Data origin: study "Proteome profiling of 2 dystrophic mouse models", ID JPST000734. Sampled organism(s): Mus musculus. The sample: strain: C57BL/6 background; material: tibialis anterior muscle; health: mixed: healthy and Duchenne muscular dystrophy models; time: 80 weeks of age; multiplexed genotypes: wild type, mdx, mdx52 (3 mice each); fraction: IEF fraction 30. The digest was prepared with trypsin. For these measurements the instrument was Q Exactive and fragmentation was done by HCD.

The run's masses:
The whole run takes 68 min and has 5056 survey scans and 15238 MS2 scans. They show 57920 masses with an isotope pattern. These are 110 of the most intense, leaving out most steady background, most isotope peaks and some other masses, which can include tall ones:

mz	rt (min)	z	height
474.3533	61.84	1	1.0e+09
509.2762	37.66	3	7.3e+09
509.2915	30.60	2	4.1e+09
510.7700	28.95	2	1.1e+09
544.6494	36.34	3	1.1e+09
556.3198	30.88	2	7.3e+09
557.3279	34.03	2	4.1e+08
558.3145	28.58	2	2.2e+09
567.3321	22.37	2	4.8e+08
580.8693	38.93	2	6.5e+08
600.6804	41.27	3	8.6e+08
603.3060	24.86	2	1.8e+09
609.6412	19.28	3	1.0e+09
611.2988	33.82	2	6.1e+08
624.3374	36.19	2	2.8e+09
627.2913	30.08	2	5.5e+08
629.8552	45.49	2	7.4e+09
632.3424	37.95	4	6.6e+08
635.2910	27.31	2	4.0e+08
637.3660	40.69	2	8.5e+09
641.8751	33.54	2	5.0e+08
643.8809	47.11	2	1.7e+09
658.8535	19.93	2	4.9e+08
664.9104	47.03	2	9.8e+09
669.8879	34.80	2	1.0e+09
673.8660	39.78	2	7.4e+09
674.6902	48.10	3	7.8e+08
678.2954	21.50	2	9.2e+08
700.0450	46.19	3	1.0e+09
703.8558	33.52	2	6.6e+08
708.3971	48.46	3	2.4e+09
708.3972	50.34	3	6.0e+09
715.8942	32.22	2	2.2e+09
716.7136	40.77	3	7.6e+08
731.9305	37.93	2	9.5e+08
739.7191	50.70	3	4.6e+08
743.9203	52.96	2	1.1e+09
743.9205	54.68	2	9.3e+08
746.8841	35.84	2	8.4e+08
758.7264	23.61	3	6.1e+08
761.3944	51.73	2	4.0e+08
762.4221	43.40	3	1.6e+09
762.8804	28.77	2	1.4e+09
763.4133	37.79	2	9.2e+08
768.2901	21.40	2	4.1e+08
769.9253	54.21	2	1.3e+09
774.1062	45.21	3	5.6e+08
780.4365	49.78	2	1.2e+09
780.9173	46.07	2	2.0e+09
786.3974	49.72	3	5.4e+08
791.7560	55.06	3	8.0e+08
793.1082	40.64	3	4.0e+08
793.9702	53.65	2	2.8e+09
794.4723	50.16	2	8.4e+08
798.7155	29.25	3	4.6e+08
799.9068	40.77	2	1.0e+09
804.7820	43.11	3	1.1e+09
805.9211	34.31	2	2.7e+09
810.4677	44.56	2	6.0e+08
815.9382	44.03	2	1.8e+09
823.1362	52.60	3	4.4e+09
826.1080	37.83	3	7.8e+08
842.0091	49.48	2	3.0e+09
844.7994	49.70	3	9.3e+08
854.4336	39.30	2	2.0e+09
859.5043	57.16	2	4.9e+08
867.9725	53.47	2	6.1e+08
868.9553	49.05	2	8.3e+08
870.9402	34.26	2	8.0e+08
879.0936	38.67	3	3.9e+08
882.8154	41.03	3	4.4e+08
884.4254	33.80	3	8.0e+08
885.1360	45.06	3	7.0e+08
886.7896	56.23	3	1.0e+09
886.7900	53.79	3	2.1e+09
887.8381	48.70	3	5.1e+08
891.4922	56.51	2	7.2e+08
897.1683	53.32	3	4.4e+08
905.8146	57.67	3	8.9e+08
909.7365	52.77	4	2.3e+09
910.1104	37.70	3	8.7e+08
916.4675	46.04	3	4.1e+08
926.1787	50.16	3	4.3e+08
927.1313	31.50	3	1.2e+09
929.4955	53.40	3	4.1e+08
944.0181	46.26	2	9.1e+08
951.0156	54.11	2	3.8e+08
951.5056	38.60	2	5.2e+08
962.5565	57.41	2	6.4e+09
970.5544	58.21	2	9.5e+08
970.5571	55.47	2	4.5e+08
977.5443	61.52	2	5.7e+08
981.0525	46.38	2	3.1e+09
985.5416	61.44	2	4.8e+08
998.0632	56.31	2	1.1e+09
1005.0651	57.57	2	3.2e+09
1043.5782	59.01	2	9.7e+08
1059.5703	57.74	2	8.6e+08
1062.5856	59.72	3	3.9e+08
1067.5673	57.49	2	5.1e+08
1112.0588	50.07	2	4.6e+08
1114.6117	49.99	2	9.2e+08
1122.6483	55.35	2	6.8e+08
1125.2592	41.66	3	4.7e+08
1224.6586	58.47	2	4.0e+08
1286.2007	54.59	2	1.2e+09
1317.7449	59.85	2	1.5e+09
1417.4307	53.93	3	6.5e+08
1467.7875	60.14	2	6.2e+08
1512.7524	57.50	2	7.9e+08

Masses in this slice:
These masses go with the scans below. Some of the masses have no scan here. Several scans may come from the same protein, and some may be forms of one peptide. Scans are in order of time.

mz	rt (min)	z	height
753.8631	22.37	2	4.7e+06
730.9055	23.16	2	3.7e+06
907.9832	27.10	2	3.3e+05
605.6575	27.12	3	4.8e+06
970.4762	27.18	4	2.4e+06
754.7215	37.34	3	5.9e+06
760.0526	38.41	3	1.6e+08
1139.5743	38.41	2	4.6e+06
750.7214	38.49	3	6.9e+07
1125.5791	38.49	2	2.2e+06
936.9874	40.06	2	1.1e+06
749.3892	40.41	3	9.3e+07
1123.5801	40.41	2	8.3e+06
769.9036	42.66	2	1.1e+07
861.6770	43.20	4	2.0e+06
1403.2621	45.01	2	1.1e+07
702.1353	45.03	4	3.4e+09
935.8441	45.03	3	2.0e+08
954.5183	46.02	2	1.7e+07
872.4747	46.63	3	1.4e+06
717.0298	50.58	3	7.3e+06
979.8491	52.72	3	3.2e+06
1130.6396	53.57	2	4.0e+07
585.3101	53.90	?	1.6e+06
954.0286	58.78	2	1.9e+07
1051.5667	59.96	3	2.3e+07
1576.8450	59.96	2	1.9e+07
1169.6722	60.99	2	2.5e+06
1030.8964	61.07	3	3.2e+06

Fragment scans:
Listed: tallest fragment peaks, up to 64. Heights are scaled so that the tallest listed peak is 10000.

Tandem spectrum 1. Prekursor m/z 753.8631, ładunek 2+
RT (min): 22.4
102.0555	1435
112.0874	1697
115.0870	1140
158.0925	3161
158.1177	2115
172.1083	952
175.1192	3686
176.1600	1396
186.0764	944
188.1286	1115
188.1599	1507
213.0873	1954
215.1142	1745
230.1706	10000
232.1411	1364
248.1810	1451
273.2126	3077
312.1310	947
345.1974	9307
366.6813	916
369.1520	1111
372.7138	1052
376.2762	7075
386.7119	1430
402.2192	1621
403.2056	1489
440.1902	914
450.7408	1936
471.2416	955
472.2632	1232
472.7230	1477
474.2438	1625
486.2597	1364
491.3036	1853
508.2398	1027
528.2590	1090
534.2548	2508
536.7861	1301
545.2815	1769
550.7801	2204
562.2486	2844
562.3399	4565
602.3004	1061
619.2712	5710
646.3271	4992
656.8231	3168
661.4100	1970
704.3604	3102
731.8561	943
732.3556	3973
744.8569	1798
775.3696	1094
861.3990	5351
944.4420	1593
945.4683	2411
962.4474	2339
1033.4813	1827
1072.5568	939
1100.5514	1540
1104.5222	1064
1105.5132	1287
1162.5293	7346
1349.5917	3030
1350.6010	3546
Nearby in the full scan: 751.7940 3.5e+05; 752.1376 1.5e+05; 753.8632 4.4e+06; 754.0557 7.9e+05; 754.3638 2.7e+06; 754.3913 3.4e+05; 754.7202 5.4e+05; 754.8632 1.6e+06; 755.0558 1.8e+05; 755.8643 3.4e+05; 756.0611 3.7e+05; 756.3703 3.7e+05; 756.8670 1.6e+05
Identified fragments:
- 102.0555: Imm-E
- 112.0874: Imm-R-NH3
- 158.0925: y1-NH3
- 175.1192: y1
- 215.1142: y2-NH3
- 230.1706: tag ion
- 232.1411: y2
- 345.1974: b1
- 402.2192: b2
- 403.2056: y4
- 474.2438: y5
- 534.2548: a3
- 545.2815: y6
- 562.2486: b3
- 619.2712: b4
- 646.3271: y7
- 704.3604: a5
- 732.3556: b5
- 744.8569: prec-H2O++
- 775.3696: y8
- 861.3990: b6
- 944.4420: b7-H2O
- 945.4683: y10
- 962.4474: b7
- 1033.4813: b8
- 1104.5222: b9
- 1105.5132: y11
- 1162.5293: y12
Assignment: (tmt)-DGC(cam)GLETAAGNGR
Certainty: 0.99
Not ruled out: nothing close
From: Prefoldin subunit 3 (Vbp1, P61759)

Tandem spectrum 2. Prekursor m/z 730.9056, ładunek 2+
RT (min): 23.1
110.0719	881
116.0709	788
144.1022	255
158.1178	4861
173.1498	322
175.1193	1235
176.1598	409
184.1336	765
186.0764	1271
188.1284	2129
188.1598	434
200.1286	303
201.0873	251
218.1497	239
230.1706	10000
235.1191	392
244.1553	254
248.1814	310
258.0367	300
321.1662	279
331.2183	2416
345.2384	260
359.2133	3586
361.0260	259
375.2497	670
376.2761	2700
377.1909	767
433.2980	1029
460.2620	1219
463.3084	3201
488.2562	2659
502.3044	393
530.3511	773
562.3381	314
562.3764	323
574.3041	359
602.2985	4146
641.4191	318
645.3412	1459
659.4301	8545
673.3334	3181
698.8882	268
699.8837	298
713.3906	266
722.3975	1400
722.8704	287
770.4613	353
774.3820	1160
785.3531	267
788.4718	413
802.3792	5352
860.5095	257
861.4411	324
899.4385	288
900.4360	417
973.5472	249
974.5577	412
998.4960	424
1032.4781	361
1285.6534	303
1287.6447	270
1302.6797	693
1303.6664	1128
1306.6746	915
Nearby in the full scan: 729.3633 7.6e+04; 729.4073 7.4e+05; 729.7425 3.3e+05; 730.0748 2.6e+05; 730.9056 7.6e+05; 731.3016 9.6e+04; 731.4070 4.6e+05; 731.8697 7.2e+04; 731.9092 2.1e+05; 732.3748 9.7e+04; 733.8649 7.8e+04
Identified fragments:
- 201.0873: internal AE
- 230.1706: tag ion
- 331.2183: a1
- 359.2133: b1
- 376.2761: y1
- 460.2620: a2
- 463.3084: y2
- 488.2562: b2
- 562.3764: y3
- 574.3041: a3
- 602.2985: b3
- 641.4191: y4-H2O
- 645.3412: a4
- 659.4301: y4
- 673.3334: b4
- 722.3975: prec-NH3++
- 770.4613: y5-H2O
- 774.3820: a5
- 785.3531: b5-NH3
- 788.4718: y5
- 802.3792: b5
- 899.4385: b6
- 973.5472: y7
- 998.4960: b7
Assignment: (tmt)-EENAEPVSK(tmt)
Certainty: 0.99
Not ruled out: nothing close
From: FAS-associated factor 1 (Faf1, P54731)

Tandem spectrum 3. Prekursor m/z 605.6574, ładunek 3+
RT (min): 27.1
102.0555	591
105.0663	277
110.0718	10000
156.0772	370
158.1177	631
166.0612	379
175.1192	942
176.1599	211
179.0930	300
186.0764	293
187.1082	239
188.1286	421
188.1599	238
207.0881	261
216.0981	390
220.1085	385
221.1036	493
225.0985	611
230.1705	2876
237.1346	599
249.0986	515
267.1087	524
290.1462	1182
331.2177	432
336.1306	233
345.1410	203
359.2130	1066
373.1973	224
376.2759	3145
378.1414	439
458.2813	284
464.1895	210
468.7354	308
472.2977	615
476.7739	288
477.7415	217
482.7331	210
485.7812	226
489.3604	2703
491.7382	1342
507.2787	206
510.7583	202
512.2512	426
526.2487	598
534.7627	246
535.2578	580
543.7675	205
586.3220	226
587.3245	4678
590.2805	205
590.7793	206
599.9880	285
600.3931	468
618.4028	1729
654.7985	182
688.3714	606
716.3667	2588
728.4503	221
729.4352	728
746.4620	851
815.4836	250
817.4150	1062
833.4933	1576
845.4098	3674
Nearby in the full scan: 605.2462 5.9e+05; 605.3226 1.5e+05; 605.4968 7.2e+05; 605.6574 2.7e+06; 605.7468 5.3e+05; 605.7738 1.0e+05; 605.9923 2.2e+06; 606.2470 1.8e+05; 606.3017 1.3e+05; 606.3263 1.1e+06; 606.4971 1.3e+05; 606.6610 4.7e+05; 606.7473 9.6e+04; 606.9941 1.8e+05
Identified fragments:
- 102.0555: Imm-E
- 110.0718: Imm-H
- 207.0881: internal HS-H2O
- 216.0981: internal SQ
- 225.0985: internal HS
- 230.1705: tag ion
- 249.0986: internal EH-H2O
- 267.1087: internal EH
- 331.2177: a1
- 345.1410: internal SQE
- 359.2130: b1
- 376.2759: y1
- 472.2977: b2
- 476.7739: y6-H2O++
- 482.7331: b6-H2O++
- 485.7812: y6++
- 489.3604: y2
- 491.7382: b6++
- 526.2487: b7-H2O++
- 535.2578: b7++
- 587.3245: b3
- 590.2805: b8-H2O++
- 590.7793: b8-H2O++ M+1
- 600.3931: y3-H2O
- 618.4028: y3
- 654.7985: b9-H2O++
- 688.3714: a4
- 716.3667: b4
- 728.4503: y4-H2O
- 729.4352: y4-NH3
- 746.4620: y4
- 815.4836: y5-H2O
- 817.4150: a5
- 833.4933: y5
- 845.4098: b5
Assignment: (tmt)-ELDEEHSQELK(tmt)
Certainty: 0.99
Not ruled out: nothing close
From: STE20-like serine/threonine-protein kinase (Slk, O54988)

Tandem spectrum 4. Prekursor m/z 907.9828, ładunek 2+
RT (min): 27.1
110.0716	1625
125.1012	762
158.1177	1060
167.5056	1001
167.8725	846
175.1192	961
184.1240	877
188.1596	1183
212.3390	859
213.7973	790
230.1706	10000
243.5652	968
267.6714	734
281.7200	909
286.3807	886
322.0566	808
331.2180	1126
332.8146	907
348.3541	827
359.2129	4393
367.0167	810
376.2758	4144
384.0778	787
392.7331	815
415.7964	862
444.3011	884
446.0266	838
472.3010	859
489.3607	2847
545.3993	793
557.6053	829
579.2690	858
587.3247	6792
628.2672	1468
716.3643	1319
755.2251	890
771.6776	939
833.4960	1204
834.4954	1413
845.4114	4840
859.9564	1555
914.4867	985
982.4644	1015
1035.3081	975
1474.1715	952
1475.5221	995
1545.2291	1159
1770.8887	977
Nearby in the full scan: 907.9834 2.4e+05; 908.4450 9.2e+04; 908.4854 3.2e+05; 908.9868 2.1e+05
Same neutral mass as scan 3, at another charge and at about the same time. Shared peaks include scan 3's b1, b2, b3, b4, b5, y1, y2 and y5.
Identified fragments:
- 110.0716: Imm-H
- 230.1706: tag ion
- 331.2180: a1
- 359.2129: b1
- 376.2758: y1
- 444.3011: a2
- 472.3010: b2
- 489.3607: y2
- 587.3247: b3
- 716.3643: b4
- 833.4960: y5
- 845.4114: b5
- 982.4644: b6
Assignment: (tmt)-ELDEEHSQELK(tmt)
Certainty: 0.99
Not ruled out: nothing close
From: STE20-like serine/threonine-protein kinase (Slk, O54988)

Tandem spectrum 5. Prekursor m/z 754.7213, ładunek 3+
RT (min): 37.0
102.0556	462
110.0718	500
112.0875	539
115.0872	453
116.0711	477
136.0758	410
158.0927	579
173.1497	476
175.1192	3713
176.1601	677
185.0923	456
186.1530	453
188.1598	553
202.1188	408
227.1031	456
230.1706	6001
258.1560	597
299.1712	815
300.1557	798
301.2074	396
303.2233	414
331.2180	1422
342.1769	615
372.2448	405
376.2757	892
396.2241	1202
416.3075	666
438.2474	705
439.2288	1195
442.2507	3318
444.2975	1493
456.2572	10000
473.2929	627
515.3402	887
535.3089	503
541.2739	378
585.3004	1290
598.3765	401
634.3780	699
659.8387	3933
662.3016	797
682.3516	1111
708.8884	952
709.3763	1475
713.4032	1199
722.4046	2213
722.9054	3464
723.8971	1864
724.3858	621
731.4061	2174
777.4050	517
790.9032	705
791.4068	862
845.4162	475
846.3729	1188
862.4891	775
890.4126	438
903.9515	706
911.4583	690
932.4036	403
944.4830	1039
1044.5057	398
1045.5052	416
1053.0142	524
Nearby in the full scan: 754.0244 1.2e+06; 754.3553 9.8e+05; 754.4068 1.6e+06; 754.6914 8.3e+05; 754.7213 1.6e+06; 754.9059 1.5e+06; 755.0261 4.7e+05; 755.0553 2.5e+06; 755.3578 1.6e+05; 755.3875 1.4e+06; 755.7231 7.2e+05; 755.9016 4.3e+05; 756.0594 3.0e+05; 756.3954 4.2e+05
Identified fragments:
- 102.0556: Imm-E
- 112.0875: Imm-R-NH3
- 136.0758: Imm-Y
- 158.0927: y1-NH3
- 175.1192: y1
- 185.0923: internal PS
- 227.1031: internal PE
- 230.1706: tag ion
- 342.1769: y3-NH3
- 438.2474: y4-H2O
- 439.2288: y4-NH3
- 442.2507: b2
- 456.2572: y4
- 473.2929: internal DK(tmt)
- 585.3004: y5
- 659.8387: b7++
- 682.3516: y6
- 708.8884: y10++
- 709.3763: b8++
- 790.9032: b9++
- 791.4068: b9++ M+1
- 845.4162: y7
- 903.9515: b11++
- 944.4830: y8
Assignment: (tmt)-PDSW(ox)DK(tmt)DVYPEPPSR
Certainty: 0.70
Not ruled out: another sequence or form (prob. 0.30)
From: NADH dehydrogenase [ubiquinone] 1 beta subcomplex subunit 10 (Ndufb10, Q9DCS9), if the peptide is right

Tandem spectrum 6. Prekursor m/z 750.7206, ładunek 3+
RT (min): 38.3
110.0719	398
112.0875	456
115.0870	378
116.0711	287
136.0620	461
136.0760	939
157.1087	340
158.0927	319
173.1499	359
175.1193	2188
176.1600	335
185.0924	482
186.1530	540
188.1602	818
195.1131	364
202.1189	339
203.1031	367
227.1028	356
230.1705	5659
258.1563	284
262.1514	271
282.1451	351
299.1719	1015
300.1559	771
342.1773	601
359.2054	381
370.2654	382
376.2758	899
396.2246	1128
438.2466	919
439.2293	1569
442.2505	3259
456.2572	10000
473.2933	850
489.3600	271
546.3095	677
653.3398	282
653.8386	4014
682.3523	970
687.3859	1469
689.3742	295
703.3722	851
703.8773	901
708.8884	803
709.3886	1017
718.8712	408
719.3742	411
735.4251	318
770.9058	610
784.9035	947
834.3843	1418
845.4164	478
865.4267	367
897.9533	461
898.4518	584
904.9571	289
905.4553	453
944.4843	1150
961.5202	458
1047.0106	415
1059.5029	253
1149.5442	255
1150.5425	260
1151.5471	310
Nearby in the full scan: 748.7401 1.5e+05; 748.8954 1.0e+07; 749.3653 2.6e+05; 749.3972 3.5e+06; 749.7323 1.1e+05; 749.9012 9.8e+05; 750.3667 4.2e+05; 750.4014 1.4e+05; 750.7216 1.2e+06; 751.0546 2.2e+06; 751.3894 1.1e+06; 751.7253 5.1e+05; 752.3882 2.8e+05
Identified fragments:
- 112.0875: Imm-R-NH3
- 136.0760: Imm-Y
- 157.1087: y1-H2O
- 158.0927: y1-NH3
- 175.1193: y1
- 185.0924: internal PS
- 195.1131: internal PP
- 227.1028: internal PE
- 230.1705: tag ion
- 262.1514: y2
- 282.1451: internal PPS
- 342.1773: y3-NH3
- 359.2054: y3
- 438.2466: y4-H2O
- 439.2293: y4-NH3
- 442.2505: b2
- 456.2572: y4
- 473.2933: internal DK(tmt)
- 653.8386: b7++
- 682.3523: y6
- 687.3859: internal DK(tmt)DV
- 703.3722: b8++
- 703.8773: b8++ M+1
- 708.8884: y10++
- 709.3886: y10++ M+1
- 735.4251: internal K(tmt)DVY
- 784.9035: b9++
- 834.3843: b5
- 845.4164: y7
- 897.9533: b11++
- 898.4518: b11++ M+1
- 904.9571: y13++
- 905.4553: y13++ M+1
- 944.4843: y8
- 1059.5029: y9
Assignment: (tmt)-PDSW(kyn)DK(tmt)DVYPEPPSR
Certainty: 0.85
Not ruled out: another sequence or form (prob. 0.15)
From: NADH dehydrogenase [ubiquinone] 1 beta subcomplex subunit 10 (Ndufb10, Q9DCS9)

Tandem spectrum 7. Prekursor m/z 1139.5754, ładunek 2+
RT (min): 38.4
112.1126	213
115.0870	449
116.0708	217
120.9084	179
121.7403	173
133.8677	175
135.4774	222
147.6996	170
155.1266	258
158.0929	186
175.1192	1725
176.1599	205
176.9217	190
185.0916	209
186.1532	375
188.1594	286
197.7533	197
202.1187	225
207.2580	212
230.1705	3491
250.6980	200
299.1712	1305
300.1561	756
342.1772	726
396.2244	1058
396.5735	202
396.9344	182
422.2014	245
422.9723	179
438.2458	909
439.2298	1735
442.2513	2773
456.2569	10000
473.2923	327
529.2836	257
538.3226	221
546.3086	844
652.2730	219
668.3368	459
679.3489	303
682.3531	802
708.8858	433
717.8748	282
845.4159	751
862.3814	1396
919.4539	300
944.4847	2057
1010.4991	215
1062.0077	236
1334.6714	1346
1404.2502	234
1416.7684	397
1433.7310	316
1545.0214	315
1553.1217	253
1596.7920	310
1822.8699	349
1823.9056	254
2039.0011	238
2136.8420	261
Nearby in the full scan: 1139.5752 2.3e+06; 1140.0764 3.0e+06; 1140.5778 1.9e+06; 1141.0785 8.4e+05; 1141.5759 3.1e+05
Compared with scan 6, this peptide measures about 28.00 Da heavier. The peaks in common include scan 6's b2, y1, y4, y6, y7, y8 and y10++. Moved by the same mass: that scan's b5 to 862.3814.
Identified fragments:
- 158.0929: y1-NH3
- 175.1192: y1
- 185.0916: internal PS
- 230.1705: tag ion
- 342.1772: y3-NH3
- 438.2458: y4-H2O
- 439.2298: y4-NH3
- 442.2513: b2
- 456.2569: y4
- 473.2923: internal DK(tmt)
- 529.2836: b3
- 682.3531: y6
- 708.8858: y10++
- 845.4159: y7
- 862.3814: b5
- 944.4847: y8
- 1334.6714: b7
- 1416.7684: y10
- 1433.7310: b8
- 1596.7920: b9
Assignment: (tmt)-PDSW(diox)DK(tmt)DVYPEPPSR
Certainty: 0.90
Not ruled out: nothing close
From: NADH dehydrogenase [ubiquinone] 1 beta subcomplex subunit 10 (Ndufb10, Q9DCS9)

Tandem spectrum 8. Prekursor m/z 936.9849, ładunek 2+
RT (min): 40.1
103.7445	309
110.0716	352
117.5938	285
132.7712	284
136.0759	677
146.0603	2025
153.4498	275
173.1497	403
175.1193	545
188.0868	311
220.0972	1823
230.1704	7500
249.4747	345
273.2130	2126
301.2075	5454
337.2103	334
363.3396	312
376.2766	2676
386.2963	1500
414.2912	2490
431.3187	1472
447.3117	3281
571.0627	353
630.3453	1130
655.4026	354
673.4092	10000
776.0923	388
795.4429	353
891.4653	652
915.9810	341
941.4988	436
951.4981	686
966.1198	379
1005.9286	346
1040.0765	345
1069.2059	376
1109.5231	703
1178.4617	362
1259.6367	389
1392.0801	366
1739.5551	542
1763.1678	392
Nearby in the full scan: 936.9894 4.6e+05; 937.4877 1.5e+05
Identified fragments: none made
Assignment: unknown

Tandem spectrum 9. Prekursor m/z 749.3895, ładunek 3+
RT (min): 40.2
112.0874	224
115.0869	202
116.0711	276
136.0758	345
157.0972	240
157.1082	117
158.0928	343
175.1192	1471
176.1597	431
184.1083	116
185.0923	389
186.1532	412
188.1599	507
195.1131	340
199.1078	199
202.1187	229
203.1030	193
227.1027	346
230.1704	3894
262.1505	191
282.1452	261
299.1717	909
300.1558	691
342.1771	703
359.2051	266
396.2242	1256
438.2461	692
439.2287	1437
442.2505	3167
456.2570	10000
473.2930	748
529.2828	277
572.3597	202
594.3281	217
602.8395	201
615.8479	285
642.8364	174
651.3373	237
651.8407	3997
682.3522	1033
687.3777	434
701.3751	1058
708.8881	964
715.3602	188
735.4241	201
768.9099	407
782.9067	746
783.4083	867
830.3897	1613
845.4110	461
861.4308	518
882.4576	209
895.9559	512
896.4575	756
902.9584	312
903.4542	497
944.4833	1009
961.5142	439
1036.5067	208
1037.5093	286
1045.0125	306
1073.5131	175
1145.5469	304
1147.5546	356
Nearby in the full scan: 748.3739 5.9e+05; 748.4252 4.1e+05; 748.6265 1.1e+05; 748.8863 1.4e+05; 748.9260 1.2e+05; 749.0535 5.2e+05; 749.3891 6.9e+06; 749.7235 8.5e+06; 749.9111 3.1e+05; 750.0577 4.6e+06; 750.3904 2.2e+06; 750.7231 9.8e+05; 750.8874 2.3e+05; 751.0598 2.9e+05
Relative to scan 6, this peptide measures about 3.99 Da lighter. Shared peaks include that scan's y1, y2, y3, y4, y6, y7, y8 and y10++. Moved by the same mass, divided by the ion's charge: scan 6's b5 to 830.3897, b7++ to 651.8407, b8++ to 701.3751, b9++ to 782.9067, b11++ to 895.9559.
Identified fragments:
- 112.0874: Imm-R-NH3
- 136.0758: Imm-Y
- 157.0972: internal PS-CO
- 157.1082: y1-H2O
- 158.0928: y1-NH3
- 175.1192: y1
- 185.0923: internal PS
- 195.1131: internal PP
- 199.1078: internal PE-CO
- 227.1027: internal PE
- 230.1704: tag ion
- 262.1505: y2
- 282.1452: internal PPS
- 342.1771: y3-NH3
- 359.2051: y3
- 438.2461: y4-H2O
- 439.2287: y4-NH3
- 442.2505: b2
- 456.2570: y4
- 473.2930: internal DK(tmt)
- 529.2828: b3
- 572.3597: internal K(tmt)DV
- 594.3281: b6++
- 642.8364: b7-H2O++
- 651.8407: b7++
- 682.3522: y6
- 701.3751: b8++
- 708.8881: y10++
- 715.3602: b4
- 735.4241: internal K(tmt)DVY
- 782.9067: b9++
- 783.4083: b9++ M+1
- 830.3897: b5
- 845.4110: y7
- 895.9559: b11++
- 896.4575: b11++ M+1
- 902.9584: y13++
- 903.4542: y13++ M+1
- 944.4833: y8
Assignment: (tmt)-PDSWDK(tmt)DVYPEPPSR
Certainty: 0.99
Not ruled out: nothing close
From: NADH dehydrogenase [ubiquinone] 1 beta subcomplex subunit 10 (Ndufb10, Q9DCS9)

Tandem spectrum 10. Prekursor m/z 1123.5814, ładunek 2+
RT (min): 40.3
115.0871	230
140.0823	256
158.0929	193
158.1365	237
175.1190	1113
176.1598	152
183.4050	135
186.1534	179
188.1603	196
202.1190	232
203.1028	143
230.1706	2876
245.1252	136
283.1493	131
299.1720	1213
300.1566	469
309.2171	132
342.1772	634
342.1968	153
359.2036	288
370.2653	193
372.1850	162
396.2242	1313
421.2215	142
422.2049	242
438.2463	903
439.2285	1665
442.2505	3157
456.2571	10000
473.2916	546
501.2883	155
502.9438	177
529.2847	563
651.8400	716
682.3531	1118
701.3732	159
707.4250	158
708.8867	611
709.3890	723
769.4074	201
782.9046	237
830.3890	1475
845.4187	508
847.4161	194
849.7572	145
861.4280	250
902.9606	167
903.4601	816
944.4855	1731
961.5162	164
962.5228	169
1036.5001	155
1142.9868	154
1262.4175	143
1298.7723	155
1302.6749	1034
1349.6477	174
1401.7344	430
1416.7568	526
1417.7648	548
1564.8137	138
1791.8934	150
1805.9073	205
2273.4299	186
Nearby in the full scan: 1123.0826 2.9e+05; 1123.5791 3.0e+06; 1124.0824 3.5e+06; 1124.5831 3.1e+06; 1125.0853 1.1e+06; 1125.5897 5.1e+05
Same neutral mass as scan 9, in a different charge state and at about the same time. Recurring here: scan 9's y1, y3, y4, y6, y7, y8, y10++ and y13++.
Identified fragments:
- 158.0929: y1-NH3
- 175.1190: y1
- 230.1706: tag ion
- 245.1252: y2-NH3
- 342.1772: y3-NH3
- 359.2036: y3
- 438.2463: y4-H2O
- 439.2285: y4-NH3
- 442.2505: b2
- 456.2571: y4
- 473.2916: internal DK(tmt)
- 501.2883: a3
- 529.2847: b3
- 651.8400: b7++
- 682.3531: y6
- 701.3732: b8++
- 708.8867: y10++
- 709.3890: y10++ M+1
- 782.9046: b9++
- 830.3890: b5
- 845.4187: y7
- 902.9606: y13++
- 944.4855: y8
- 1302.6749: b7
- 1401.7344: b8
- 1416.7568: y10
- 1417.7648: y10 M+1
- 1564.8137: b9
Assignment: (tmt)-PDSWDK(tmt)DVYPEPPSR
Certainty: 0.99
Not ruled out: nothing close
From: NADH dehydrogenase [ubiquinone] 1 beta subcomplex subunit 10 (Ndufb10, Q9DCS9)

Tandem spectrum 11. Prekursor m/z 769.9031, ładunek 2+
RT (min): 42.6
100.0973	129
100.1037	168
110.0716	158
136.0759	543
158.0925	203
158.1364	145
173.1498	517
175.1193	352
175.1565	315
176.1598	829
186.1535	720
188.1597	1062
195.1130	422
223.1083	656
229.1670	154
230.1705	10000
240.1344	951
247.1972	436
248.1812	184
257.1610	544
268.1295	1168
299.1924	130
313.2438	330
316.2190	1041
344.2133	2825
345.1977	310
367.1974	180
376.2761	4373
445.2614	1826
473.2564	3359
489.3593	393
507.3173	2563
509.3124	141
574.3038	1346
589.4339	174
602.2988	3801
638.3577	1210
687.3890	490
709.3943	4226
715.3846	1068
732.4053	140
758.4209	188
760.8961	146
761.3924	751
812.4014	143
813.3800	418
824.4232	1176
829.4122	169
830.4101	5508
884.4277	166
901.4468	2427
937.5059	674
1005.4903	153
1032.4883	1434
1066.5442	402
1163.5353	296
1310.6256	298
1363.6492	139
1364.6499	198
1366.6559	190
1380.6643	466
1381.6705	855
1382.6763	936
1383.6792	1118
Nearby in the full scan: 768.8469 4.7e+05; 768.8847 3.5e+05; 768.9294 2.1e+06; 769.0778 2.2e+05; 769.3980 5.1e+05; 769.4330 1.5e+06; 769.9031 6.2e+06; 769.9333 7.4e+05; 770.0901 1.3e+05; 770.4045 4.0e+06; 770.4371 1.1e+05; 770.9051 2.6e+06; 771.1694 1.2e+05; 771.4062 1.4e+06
Identified fragments:
- 230.1705: tag ion
- 316.2190: a1
- 344.2133: b1
- 376.2761: y1
- 445.2614: a2
- 473.2564: b2
- 507.3173: y2
- 574.3038: a3
- 602.2988: b3
- 638.3577: y3
- 687.3890: a4
- 709.3943: y4
- 715.3846: b4
- 760.8961: prec-H2O++
- 761.3924: prec-NH3++
- 812.4014: b5-H2O
- 813.3800: b5-NH3
- 824.4232: y5
- 830.4101: b5
- 884.4277: b6-NH3
- 901.4468: b6
- 937.5059: y6
- 1032.4883: b7
- 1066.5442: y7
- 1163.5353: b8
Assignment: (tmt)-NEELDAMMK(tmt)
Certainty: 0.99
Not ruled out: nothing close
From: Myosin regulatory light chain 11 (Myl11, P97457)

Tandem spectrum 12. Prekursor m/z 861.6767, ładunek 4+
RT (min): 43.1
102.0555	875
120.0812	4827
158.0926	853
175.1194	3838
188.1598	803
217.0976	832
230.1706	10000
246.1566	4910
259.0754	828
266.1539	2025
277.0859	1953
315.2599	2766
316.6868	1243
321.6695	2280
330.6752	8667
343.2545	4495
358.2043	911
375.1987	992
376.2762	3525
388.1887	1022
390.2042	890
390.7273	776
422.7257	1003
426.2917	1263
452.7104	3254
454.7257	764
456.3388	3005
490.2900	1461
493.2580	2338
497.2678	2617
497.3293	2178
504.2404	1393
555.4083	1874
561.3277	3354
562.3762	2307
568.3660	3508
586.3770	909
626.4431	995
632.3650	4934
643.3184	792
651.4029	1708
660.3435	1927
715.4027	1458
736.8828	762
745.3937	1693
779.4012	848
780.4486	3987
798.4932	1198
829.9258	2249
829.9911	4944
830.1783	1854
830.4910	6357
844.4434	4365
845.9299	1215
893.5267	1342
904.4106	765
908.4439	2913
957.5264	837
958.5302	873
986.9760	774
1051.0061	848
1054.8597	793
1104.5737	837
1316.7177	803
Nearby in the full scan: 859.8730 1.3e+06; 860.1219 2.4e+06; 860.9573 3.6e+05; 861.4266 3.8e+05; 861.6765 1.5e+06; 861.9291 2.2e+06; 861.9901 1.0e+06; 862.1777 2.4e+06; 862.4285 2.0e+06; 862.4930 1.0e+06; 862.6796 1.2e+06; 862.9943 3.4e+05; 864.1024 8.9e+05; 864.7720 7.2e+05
Identified fragments:
- 102.0555: Imm-E
- 120.0812: Imm-F
- 158.0926: y1-NH3
- 175.1194: y1
- 230.1706: tag ion
- 246.1566: y2
- 259.0754: internal M(ox)E-H2O
- 266.1539: y4++
- 277.0859: internal M(ox)E
- 315.2599: a1
- 321.6695: y5-H2O++
- 330.6752: y5++
- 343.2545: b1
- 375.1987: y3
- 388.1887: y6++
- 390.2042: internal EIF
- 426.2917: b2-CH4SO
- 452.7104: y7++
- 490.2900: b2
- 497.2678: y10+++
- 497.3293: b3-CH4SO
- 561.3277: b3
- 568.3660: b4-CH4SO
- 586.3770: internal DIK(tmt)
- 632.3650: b4
- 643.3184: y5-NH3
- 660.3435: y5
- 715.4027: b5-CH4SO
- 736.8828: y10-NH3++
- 745.3937: y10++
- 779.4012: b5
- 844.4434: b6-CH4SO
- 904.4106: y7
- 908.4439: b6
- 957.5264: b7-CH4SO
- 958.5302: b7-CH4SO M+1
- 986.9760: y14-NH3++
- 1051.0061: y15-NH3++
Assignment: (tmt)-LM(ox)AAM(ox)EIFSAQQQEDIK(tmt)DEDEREAR
Certainty: 0.99
Not ruled out: nothing close
From: FAS-associated factor 1 (Faf1, P54731)

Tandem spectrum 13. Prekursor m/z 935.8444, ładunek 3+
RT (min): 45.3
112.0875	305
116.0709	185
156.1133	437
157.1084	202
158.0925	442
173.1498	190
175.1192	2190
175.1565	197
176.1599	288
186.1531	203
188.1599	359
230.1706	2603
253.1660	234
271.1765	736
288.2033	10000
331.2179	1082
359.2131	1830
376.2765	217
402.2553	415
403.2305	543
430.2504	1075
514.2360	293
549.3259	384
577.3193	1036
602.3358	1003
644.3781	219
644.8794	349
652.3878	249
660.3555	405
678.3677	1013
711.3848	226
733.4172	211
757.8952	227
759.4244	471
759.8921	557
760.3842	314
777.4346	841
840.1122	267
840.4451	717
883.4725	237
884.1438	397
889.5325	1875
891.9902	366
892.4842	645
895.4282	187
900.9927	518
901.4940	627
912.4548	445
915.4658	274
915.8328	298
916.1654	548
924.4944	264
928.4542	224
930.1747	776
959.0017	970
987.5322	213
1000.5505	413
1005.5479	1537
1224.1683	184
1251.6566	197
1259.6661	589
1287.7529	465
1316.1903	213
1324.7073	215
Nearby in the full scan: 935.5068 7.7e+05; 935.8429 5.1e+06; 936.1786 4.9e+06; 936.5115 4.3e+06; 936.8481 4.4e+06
Identified fragments:
- 112.0875: Imm-R-NH3
- 157.1084: y1-H2O
- 158.0925: y1-NH3
- 175.1192: y1
- 230.1706: tag ion
- 271.1765: y2-NH3
- 288.2033: y2
- 331.2179: a1
- 359.2131: b1
- 402.2553: a2
- 403.2305: y3
- 430.2504: b2
- 514.2360: internal DQNR
- 549.3259: a3
- 577.3193: b3
- 602.3358: internal DK(tmt)E
- 644.3781: y9++
- 660.3555: b4-H2O
- 678.3677: b4
- 759.4244: b5-H2O
- 759.8921: b11++
- 777.4346: b5
- 889.5325: y5
- 891.9902: y13-H2O++
- 892.4842: b14-H2O++
- 900.9927: y13++
- 901.4940: b14++
- 930.1747: prec-NH3+++
- 959.0017: b15++
- 987.5322: b7-H2O
- 1005.5479: b7
- 1224.1683: y19++
- 1259.6661: b18++
- 1287.7529: y9
Assignment: (tmt)-EAFTVIDQNRDGIIDK(tmt)EDLR
Certainty: 0.99
Not ruled out: nothing close
From: Myosin regulatory light chain 11 (Myl11, P97457)

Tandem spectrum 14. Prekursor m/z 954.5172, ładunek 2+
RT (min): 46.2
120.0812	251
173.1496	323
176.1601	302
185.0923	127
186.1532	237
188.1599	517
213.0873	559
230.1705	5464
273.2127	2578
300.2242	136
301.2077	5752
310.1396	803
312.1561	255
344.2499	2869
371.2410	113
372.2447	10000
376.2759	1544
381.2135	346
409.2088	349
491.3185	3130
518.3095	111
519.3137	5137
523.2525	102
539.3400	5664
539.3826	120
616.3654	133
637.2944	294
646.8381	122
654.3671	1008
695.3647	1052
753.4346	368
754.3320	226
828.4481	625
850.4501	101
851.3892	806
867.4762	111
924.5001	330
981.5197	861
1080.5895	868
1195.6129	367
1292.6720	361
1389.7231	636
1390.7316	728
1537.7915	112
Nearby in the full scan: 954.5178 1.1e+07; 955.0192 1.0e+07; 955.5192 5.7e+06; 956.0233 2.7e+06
Identified fragments:
- 120.0812: Imm-F
- 185.0923: internal PD-CO
- 213.0873: internal PD
- 230.1705: tag ion
- 273.2127: a1
- 301.2077: b1
- 310.1396: internal PPD
- 312.1561: internal PDV
- 344.2499: a2
- 372.2447: b2
- 376.2759: y1
- 409.2088: internal PPDV
- 491.3185: a3
- 519.3137: b3
- 523.2525: internal PPDVGG
- 539.3400: y2
- 616.3654: b4
- 646.8381: y10++
- 654.3671: y3
- 695.3647: y11++
- 753.4346: y4
- 828.4481: b6
- 850.4501: y5-NH3
- 867.4762: y5
- 924.5001: y6
- 981.5197: y7
- 1080.5895: y8
- 1195.6129: y9
- 1292.6720: y10
- 1389.7231: y11
- 1390.7316: y11 M+1
Assignment: (tmt)-AAFPPDVGGNVDYK(tmt)
Certainty: 0.99
Not ruled out: nothing close
From: Myosin regulatory light chain 11 (Myl11, P97457)

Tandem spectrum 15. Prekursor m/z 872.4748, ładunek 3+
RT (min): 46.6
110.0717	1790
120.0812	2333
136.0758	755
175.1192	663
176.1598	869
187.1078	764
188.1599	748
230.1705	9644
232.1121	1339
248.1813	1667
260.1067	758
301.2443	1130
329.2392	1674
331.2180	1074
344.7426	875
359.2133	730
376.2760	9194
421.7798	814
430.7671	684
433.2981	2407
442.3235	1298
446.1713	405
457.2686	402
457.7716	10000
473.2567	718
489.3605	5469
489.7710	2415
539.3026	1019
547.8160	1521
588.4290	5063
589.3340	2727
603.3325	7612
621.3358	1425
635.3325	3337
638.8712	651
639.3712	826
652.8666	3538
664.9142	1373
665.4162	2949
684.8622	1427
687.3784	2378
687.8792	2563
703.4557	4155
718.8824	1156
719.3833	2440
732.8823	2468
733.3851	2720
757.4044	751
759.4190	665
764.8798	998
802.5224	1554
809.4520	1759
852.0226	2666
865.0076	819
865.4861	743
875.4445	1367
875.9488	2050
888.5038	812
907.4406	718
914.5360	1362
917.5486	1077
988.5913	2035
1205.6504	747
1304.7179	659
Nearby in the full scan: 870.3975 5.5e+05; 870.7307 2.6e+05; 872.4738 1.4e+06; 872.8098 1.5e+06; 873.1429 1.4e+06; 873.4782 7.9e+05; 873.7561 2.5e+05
Identified fragments:
- 136.0758: Imm-Y
- 230.1705: tag ion
- 331.2180: a1
- 359.2133: b1
- 376.2760: y1
- 446.1713: internal C(cam)VAD
- 489.3605: y2
- 489.7710: b4++
- 588.4290: y3
- 635.3325: b6++
- 684.8622: b7++
- 703.4557: y4
- 764.8798: b8++
- 802.5224: y5
- 907.4406: b11++
- 914.5360: b4-CH4SO
- 917.5486: y6
- 988.5913: y7
- 1205.6504: b6-CH4SO
- 1304.7179: b7-CH4SO
Assignment: (tmt)-EK(tmt)M(ox)DYQVC(cam)VADVDVLK(tmt)
Certainty: 0.99
Not ruled out: nothing close
From: Threonine synthase-like 1 (Thnsl1, Q8BH55)

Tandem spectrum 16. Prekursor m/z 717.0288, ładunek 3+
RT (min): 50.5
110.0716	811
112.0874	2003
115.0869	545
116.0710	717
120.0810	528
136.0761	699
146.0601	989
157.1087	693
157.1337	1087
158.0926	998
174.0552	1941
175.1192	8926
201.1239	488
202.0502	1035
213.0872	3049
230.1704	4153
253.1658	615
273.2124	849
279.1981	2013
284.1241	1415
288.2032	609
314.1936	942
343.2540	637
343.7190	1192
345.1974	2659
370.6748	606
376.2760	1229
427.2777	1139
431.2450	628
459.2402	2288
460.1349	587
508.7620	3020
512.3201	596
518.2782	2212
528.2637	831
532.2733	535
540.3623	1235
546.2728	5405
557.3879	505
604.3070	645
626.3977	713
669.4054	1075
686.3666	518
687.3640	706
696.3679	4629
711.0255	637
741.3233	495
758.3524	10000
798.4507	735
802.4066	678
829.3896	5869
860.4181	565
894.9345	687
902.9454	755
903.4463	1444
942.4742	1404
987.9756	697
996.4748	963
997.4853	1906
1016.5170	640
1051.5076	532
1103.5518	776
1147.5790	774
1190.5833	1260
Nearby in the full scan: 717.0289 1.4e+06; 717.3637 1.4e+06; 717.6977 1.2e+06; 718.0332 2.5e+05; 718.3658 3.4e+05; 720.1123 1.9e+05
Identified fragments:
- 112.0874: Imm-R-NH3
- 157.1087: y1-H2O
- 158.0926: y1-NH3
- 175.1192: y1
- 201.1239: internal LS
- 213.0872: internal PD
- 230.1704: tag ion
- 279.1981: y4++
- 284.1241: internal PDA
- 314.1936: y2-NH3
- 343.7190: y5++
- 345.1974: b1
- 427.2777: y3-NH3
- 431.2450: a2
- 459.2402: b2
- 508.7620: y7-NH3++
- 512.3201: internal ELLR
- 518.2782: a3
- 528.2637: b3-H2O
- 540.3623: y4-NH3
- 546.2728: b3
- 557.3879: y4
- 604.3070: y9++
- 669.4054: y5-NH3
- 687.3640: y11-H2O++
- 696.3679: y11++
- 711.0255: prec-H2O+++
- 741.3233: b5-NH3
- 758.3524: b5
- 798.4507: y6-NH3
- 802.4066: y13++
- 829.3896: b6
- 902.9454: y15++
- 903.4463: y15++ M+1
- 942.4742: b7
- 987.9756: b15++
- 1016.5170: y7-NH3
- 1103.5518: y8-NH3
- 1190.5833: y9-NH3
Assignment: (tmt)-DNSPDALSSW(diox)EELLRR
Certainty: 0.90
Not ruled out: nothing close
From: Pre-B-cell leukemia transcription factor-interacting protein 1 (Pbxip1, Q3TVI8)

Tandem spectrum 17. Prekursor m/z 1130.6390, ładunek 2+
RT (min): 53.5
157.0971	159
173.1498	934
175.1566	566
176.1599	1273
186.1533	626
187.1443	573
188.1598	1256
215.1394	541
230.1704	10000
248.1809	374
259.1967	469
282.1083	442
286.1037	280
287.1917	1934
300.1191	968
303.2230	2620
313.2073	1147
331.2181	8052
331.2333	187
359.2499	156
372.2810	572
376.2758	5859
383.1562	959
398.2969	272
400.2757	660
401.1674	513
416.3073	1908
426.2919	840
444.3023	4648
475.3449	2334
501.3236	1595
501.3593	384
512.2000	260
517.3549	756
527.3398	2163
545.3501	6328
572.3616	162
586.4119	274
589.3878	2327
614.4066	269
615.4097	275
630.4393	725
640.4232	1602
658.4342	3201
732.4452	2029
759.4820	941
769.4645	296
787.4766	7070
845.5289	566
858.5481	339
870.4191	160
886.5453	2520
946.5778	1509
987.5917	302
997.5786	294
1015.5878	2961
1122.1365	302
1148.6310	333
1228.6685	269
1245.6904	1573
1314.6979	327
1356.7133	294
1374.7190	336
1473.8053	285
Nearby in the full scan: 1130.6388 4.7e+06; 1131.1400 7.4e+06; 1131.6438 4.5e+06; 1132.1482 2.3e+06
Identified fragments:
- 187.1443: internal IT-CO
- 215.1394: internal IT
- 230.1704: tag ion
- 282.1083: internal PSD-H2O
- 300.1191: internal PSD
- 303.2230: a1
- 331.2181: b1
- 359.2499: y1-NH3
- 376.2758: y1
- 401.1674: internal PSDT
- 416.3073: a2
- 426.2919: b2-H2O
- 444.3023: b2
- 475.3449: y2
- 517.3549: a3
- 527.3398: b3-H2O
- 545.3501: b3
- 572.3616: y3-NH3
- 589.3878: y3
- 630.4393: a4
- 640.4232: b4-H2O
- 658.4342: b4
- 732.4452: y4
- 759.4820: a5
- 769.4645: b5-H2O
- 787.4766: b5
- 845.5289: y5
- 858.5481: a6
- 886.5453: b6
- 946.5778: y6
- 987.5917: a7
- 997.5786: b7-H2O
- 1015.5878: b7
- 1148.6310: y8
- 1228.6685: y9-NH3
- 1245.6904: y9
- 1314.6979: b10
- 1356.7133: y10-H2O
- 1473.8053: y11
Assignment: (tmt)-TITLEVEPSDTIE(me)NVK(tmt)
Certainty: 0.90
Not ruled out: nothing close
From: Ubiquitin-ribosomal protein eS31 fusion protein (Rps27a, P62983) (or a close relative)

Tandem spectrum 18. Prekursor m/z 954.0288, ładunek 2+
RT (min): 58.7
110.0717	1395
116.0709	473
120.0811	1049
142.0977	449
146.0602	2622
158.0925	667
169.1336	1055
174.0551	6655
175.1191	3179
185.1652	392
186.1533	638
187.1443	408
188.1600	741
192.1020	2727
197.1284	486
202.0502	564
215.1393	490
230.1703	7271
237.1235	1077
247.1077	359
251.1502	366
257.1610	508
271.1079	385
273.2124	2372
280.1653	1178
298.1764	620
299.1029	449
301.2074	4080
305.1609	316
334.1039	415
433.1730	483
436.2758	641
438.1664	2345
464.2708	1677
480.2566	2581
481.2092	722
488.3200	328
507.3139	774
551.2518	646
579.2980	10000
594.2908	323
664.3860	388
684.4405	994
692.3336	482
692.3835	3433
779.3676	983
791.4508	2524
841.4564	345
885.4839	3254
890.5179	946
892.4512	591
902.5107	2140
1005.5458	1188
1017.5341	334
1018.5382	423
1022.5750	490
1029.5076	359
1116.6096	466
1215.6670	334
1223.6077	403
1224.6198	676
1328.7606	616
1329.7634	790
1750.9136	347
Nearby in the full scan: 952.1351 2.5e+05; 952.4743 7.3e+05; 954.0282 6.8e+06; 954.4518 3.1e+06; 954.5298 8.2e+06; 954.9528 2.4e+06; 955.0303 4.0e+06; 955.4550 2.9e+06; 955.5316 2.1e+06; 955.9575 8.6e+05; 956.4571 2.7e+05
Identified fragments:
- 158.0925: y1-NH3
- 169.1336: internal PV-CO
- 175.1191: y1
- 187.1443: internal TL-CO
- 197.1284: internal PV
- 215.1393: internal TL
- 230.1703: tag ion
- 257.1610: y2-NH3
- 273.2124: a1
- 280.1653: internal PVT-H2O
- 298.1764: internal PVT
- 301.2074: b1
- 334.1039: internal DW(diox)
- 433.1730: internal VDW(diox)
- 436.2758: a2
- 464.2708: b2
- 488.3200: y4
- 579.2980: b3
- 664.3860: a4
- 684.4405: y6
- 692.3835: b4
- 791.4508: b5
- 885.4839: y7-NH3
- 890.5179: b6
- 902.5107: y7
- 1005.5458: b7
- 1017.5341: y8
- 1018.5382: y8 M+1
- 1116.6096: y9
- 1215.6670: y10
- 1223.6077: b8
- 1328.7606: y11
- 1329.7634: y11 M+1
Assignment: (tmt)-AYDLVVDW(diox)PVTLVR
Certainty: 0.90
Not ruled out: nothing close
From: NADH dehydrogenase [ubiquinone] 1 beta subcomplex subunit 10 (Ndufb10, Q9DCS9)

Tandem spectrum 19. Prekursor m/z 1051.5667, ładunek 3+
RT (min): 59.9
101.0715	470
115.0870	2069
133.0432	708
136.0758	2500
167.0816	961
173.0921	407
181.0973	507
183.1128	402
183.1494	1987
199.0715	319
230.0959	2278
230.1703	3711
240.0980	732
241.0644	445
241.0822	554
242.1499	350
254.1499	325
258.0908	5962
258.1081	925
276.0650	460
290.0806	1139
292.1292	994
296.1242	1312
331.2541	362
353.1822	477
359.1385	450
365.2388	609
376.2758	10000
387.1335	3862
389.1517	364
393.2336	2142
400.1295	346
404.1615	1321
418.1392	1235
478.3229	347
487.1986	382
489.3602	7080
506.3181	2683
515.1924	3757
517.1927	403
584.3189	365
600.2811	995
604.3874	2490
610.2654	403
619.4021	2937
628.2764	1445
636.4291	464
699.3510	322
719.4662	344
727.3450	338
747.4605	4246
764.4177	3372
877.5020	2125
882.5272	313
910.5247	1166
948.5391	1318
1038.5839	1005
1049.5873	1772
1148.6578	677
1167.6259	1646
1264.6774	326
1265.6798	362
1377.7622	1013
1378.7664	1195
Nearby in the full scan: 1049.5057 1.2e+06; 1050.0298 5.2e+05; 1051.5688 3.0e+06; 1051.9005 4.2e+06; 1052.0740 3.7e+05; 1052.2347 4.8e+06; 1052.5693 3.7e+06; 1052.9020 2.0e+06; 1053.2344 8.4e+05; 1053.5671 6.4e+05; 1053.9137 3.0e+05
Identified fragments:
- 101.0715: Imm-Q
- 133.0432: Imm-C(cam)
- 136.0758: Imm-Y
- 173.0921: internal TA
- 230.0959: internal PC(cam)-CO
- 230.1703: tag ion
- 240.0980: internal QE-H2O
- 242.1499: internal LQ
- 258.0908: internal PC(cam)
- 258.1081: internal QE
- 276.0650: internal C(cam)D
- 290.0806: internal C(cam)E
- 292.1292: internal QY
- 365.2388: a1
- 376.2758: y1
- 387.1335: internal PC(cam)E
- 389.1517: internal LC(cam)D
- 393.2336: b1
- 400.1295: internal C(cam)EQ-H2O
- 418.1392: internal C(cam)EQ
- 478.3229: a2
- 489.3602: y2
- 506.3181: b2
- 515.1924: internal PC(cam)EQ
- 604.3874: y3
- 619.4021: b3
- 628.2764: internal PC(cam)EQL
- 719.4662: a4
- 727.3450: internal PC(cam)EQLV
- 747.4605: b4
- 764.4177: y4
- 877.5020: y5
- 882.5272: a5
- 910.5247: b5
- 948.5391: y6
- 1038.5839: b6
- 1049.5873: y7
- 1148.6578: y8
- 1167.6259: b7
- 1264.6774: b8
- 1265.6798: b8 M+1
- 1377.7622: b9
- 1378.7664: b9 M+1
Assignment: (tmt)-YLLQYQEPIPC(cam)EQLVTALC(cam)DIK(tmt)
Certainty: 0.99
Not ruled out: nothing close
From: Proteasome subunit alpha type-4 (Psma4, Q9R1P0)

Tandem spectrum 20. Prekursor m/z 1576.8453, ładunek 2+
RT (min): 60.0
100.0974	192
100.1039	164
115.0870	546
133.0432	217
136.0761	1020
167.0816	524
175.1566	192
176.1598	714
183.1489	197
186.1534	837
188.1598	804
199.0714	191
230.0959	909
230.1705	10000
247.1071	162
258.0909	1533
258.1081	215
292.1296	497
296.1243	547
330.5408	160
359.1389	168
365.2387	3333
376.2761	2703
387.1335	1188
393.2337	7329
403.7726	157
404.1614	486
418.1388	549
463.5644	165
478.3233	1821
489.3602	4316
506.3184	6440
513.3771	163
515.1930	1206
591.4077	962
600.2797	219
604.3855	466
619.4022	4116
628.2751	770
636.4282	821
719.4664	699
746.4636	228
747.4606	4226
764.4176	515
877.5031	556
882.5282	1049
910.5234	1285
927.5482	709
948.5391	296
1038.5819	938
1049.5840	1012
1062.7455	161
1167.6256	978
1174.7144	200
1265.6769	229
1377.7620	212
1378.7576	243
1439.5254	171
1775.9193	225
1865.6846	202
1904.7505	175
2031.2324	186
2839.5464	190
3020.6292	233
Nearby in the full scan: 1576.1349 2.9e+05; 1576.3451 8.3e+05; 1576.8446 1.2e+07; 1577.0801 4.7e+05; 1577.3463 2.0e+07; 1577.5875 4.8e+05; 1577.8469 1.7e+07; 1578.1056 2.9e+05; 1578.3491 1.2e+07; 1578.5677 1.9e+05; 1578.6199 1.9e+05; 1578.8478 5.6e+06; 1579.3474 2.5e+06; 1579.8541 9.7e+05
The same neutral mass as scan 19, in a different charge state and at about the same time. Recurring here: scan 19's b9, y1, y2, y3, y4, y5, y6 and y7.
Identified fragments:
- 133.0432: Imm-C(cam)
- 136.0761: Imm-Y
- 230.0959: internal PC(cam)-CO
- 230.1705: tag ion
- 258.0909: internal PC(cam)
- 258.1081: internal QE
- 292.1296: internal QY
- 365.2387: a1
- 376.2761: y1
- 387.1335: internal PC(cam)E
- 393.2337: b1
- 418.1388: internal C(cam)EQ
- 478.3233: a2
- 489.3602: y2
- 506.3184: b2
- 515.1930: internal PC(cam)EQ
- 591.4077: a3
- 604.3855: y3
- 619.4022: b3
- 628.2751: internal PC(cam)EQL
- 719.4664: a4
- 747.4606: b4
- 764.4176: y4
- 877.5031: y5
- 882.5282: a5
- 910.5234: b5
- 948.5391: y6
- 1038.5819: b6
- 1049.5840: y7
- 1167.6256: b7
- 1377.7620: b9
- 1378.7576: b9 M+1
- 1775.9193: y13
Assignment: (tmt)-YLLQYQEPIPC(cam)EQLVTALC(cam)DIK(tmt)
Certainty: 0.99
Not ruled out: nothing close
From: Proteasome subunit alpha type-4 (Psma4, Q9R1P0)

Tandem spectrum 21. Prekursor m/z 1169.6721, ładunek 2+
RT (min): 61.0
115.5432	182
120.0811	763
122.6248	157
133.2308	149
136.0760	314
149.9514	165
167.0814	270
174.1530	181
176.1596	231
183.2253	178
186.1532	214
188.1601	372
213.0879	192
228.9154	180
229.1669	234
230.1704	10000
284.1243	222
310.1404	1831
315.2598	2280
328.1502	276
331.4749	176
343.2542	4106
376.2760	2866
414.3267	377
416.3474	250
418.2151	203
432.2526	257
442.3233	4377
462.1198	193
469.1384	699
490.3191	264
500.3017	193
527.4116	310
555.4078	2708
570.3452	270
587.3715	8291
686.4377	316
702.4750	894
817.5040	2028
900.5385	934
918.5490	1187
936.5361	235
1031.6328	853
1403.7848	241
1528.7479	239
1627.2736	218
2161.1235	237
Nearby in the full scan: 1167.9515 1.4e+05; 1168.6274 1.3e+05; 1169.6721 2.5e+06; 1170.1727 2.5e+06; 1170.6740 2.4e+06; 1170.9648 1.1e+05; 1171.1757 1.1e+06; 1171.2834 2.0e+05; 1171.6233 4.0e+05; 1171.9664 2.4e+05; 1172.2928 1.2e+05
Identified fragments:
- 120.0811: Imm-F
- 136.0760: Imm-Y
- 230.1704: tag ion
- 315.2598: a1
- 343.2542: b1
- 376.2760: y1
- 414.3267: a2
- 442.3233: b2
- 490.3191: y2
- 527.4116: a3
- 555.4078: b3
- 570.3452: y3-NH3
- 587.3715: y3
- 686.4377: y4
- 702.4750: b4
- 817.5040: b5
- 900.5385: b6-H2O
- 918.5490: b6
- 936.5361: y6
- 1031.6328: b7
Assignment: (tmt)-IVLFDTLLEEYSVPNK(tmt)
Certainty: 0.99
Not ruled out: nothing close
From: CAAX prenyl protease 1 homolog (Zmpste24, Q80W54)

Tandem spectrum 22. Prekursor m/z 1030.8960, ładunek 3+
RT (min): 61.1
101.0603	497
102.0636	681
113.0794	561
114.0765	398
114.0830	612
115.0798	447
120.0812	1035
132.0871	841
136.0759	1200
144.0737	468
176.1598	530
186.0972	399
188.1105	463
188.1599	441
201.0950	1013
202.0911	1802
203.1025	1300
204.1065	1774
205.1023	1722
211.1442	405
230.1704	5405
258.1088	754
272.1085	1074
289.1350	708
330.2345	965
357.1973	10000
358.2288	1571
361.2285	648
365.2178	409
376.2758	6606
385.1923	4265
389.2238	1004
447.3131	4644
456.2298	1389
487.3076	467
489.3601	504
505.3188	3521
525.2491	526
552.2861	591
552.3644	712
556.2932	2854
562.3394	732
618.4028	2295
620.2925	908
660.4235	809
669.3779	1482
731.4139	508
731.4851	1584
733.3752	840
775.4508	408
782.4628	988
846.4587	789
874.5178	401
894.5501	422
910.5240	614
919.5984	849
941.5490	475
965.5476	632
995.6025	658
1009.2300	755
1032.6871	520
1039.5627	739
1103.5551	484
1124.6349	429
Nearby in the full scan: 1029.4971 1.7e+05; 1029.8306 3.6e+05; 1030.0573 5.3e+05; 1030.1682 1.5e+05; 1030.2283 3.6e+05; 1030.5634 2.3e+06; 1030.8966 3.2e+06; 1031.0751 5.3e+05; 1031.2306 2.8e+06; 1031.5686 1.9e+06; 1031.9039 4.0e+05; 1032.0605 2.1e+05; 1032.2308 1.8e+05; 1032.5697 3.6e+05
Identified fragments:
- 120.0812: Imm-F
- 136.0759: Imm-Y
- 230.1704: tag ion
- 330.2345: a1
- 358.2288: b1
- 376.2758: y1
- 447.3131: y2
- 552.3644: y6++
- 556.2932: b3-CH4SO
- 562.3394: y3
- 620.2925: b3
- 669.3779: b4-CH4SO
- 733.3752: b4
- 782.4628: b5-CH4SO
- 846.4587: b5
- 910.5240: b6-CH4SO
- 919.5984: y4
- 1009.2300: prec-CH4SO+++
- 1032.6871: y5
- 1039.5627: b7-CH4SO
- 1103.5551: b7
Assignment: (tmt)-QM(ox)DLLQEFYETTLEALK(tmt)DAK(tmt) via the M+1 peak
Certainty: 0.99
Not ruled out: nothing close
From: COP9 signalosome complex subunit 2 (Cops2, P61202)

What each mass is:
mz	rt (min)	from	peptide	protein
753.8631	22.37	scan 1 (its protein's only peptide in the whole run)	(tmt)-DGC(cam)GLETAAGNGR	Vbp1 (rests on one peptide)
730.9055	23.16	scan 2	(tmt)-EENAEPVSK(tmt)	Faf1
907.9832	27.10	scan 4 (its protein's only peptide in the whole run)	(tmt)-ELDEEHSQELK(tmt)	Slk (rests on one peptide)
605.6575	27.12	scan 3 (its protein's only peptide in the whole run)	(tmt)-ELDEEHSQELK(tmt)	Slk (rests on one peptide)
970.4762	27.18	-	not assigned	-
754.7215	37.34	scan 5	(tmt)-PDSW(ox)DK(tmt)DVYPEPPSR (uncertain)	Ndufb10, if the peptide is right
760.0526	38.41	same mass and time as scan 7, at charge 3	(tmt)-PDSW(diox)DK(tmt)DVYPEPPSR	Ndufb10
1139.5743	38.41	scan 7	(tmt)-PDSW(diox)DK(tmt)DVYPEPPSR	Ndufb10
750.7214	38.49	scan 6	(tmt)-PDSW(kyn)DK(tmt)DVYPEPPSR	Ndufb10
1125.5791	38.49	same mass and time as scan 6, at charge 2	(tmt)-PDSW(kyn)DK(tmt)DVYPEPPSR	Ndufb10
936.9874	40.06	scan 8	not assigned	-
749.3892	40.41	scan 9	(tmt)-PDSWDK(tmt)DVYPEPPSR	Ndufb10
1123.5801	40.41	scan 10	(tmt)-PDSWDK(tmt)DVYPEPPSR	Ndufb10
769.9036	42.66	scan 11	(tmt)-NEELDAMMK(tmt)	Myl11
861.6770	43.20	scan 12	(tmt)-LM(ox)AAM(ox)EIFSAQQQEDIK(tmt)DEDEREAR	Faf1
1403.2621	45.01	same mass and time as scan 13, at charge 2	(tmt)-EAFTVIDQNRDGIIDK(tmt)EDLR	Myl11
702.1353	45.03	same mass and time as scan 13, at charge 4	(tmt)-EAFTVIDQNRDGIIDK(tmt)EDLR	Myl11
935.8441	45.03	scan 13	(tmt)-EAFTVIDQNRDGIIDK(tmt)EDLR	Myl11
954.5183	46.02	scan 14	(tmt)-AAFPPDVGGNVDYK(tmt)	Myl11
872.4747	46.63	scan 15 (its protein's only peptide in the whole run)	(tmt)-EK(tmt)M(ox)DYQVC(cam)VADVDVLK(tmt)	Thnsl1 (rests on one peptide)
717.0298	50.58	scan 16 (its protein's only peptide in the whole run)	(tmt)-DNSPDALSSW(diox)EELLRR	Pbxip1 (rests on one peptide)
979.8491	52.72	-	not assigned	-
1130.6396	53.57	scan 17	(tmt)-TITLEVEPSDTIE(me)NVK(tmt)	Rps27a (or a close relative)
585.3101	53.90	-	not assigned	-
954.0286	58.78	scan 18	(tmt)-AYDLVVDW(diox)PVTLVR	Ndufb10
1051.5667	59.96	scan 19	(tmt)-YLLQYQEPIPC(cam)EQLVTALC(cam)DIK(tmt)	Psma4
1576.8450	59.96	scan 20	(tmt)-YLLQYQEPIPC(cam)EQLVTALC(cam)DIK(tmt)	Psma4
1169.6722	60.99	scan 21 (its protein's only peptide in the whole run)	(tmt)-IVLFDTLLEEYSVPNK(tmt)	Zmpste24 (rests on one peptide)
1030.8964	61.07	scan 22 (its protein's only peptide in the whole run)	(tmt)-QM(ox)DLLQEFYETTLEALK(tmt)DAK(tmt) via the M+1 peak	Cops2 (rests on one peptide)

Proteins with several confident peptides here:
- Scans 2 and 12: 2 peptides of FAS-associated factor 1 (Faf1, P54731). These scans cover residues 479-503 and 566-574 of its 649 residues.
- Scans 6, 7, 9, 10 and 18: 2 peptides of NADH dehydrogenase [ubiquinone] 1 beta subcomplex subunit 10 (Ndufb10, Q9DCS9). These scans cover residues 2-16 and 36-49 of its 176 residues. Scan 5 may belong here too.
- Scans 11, 13 and 14: 3 peptides of Myosin regulatory light chain 11 (Myl11, P97457). These scans cover residues 32-51, 64-72 and 141-154 of its 169 residues.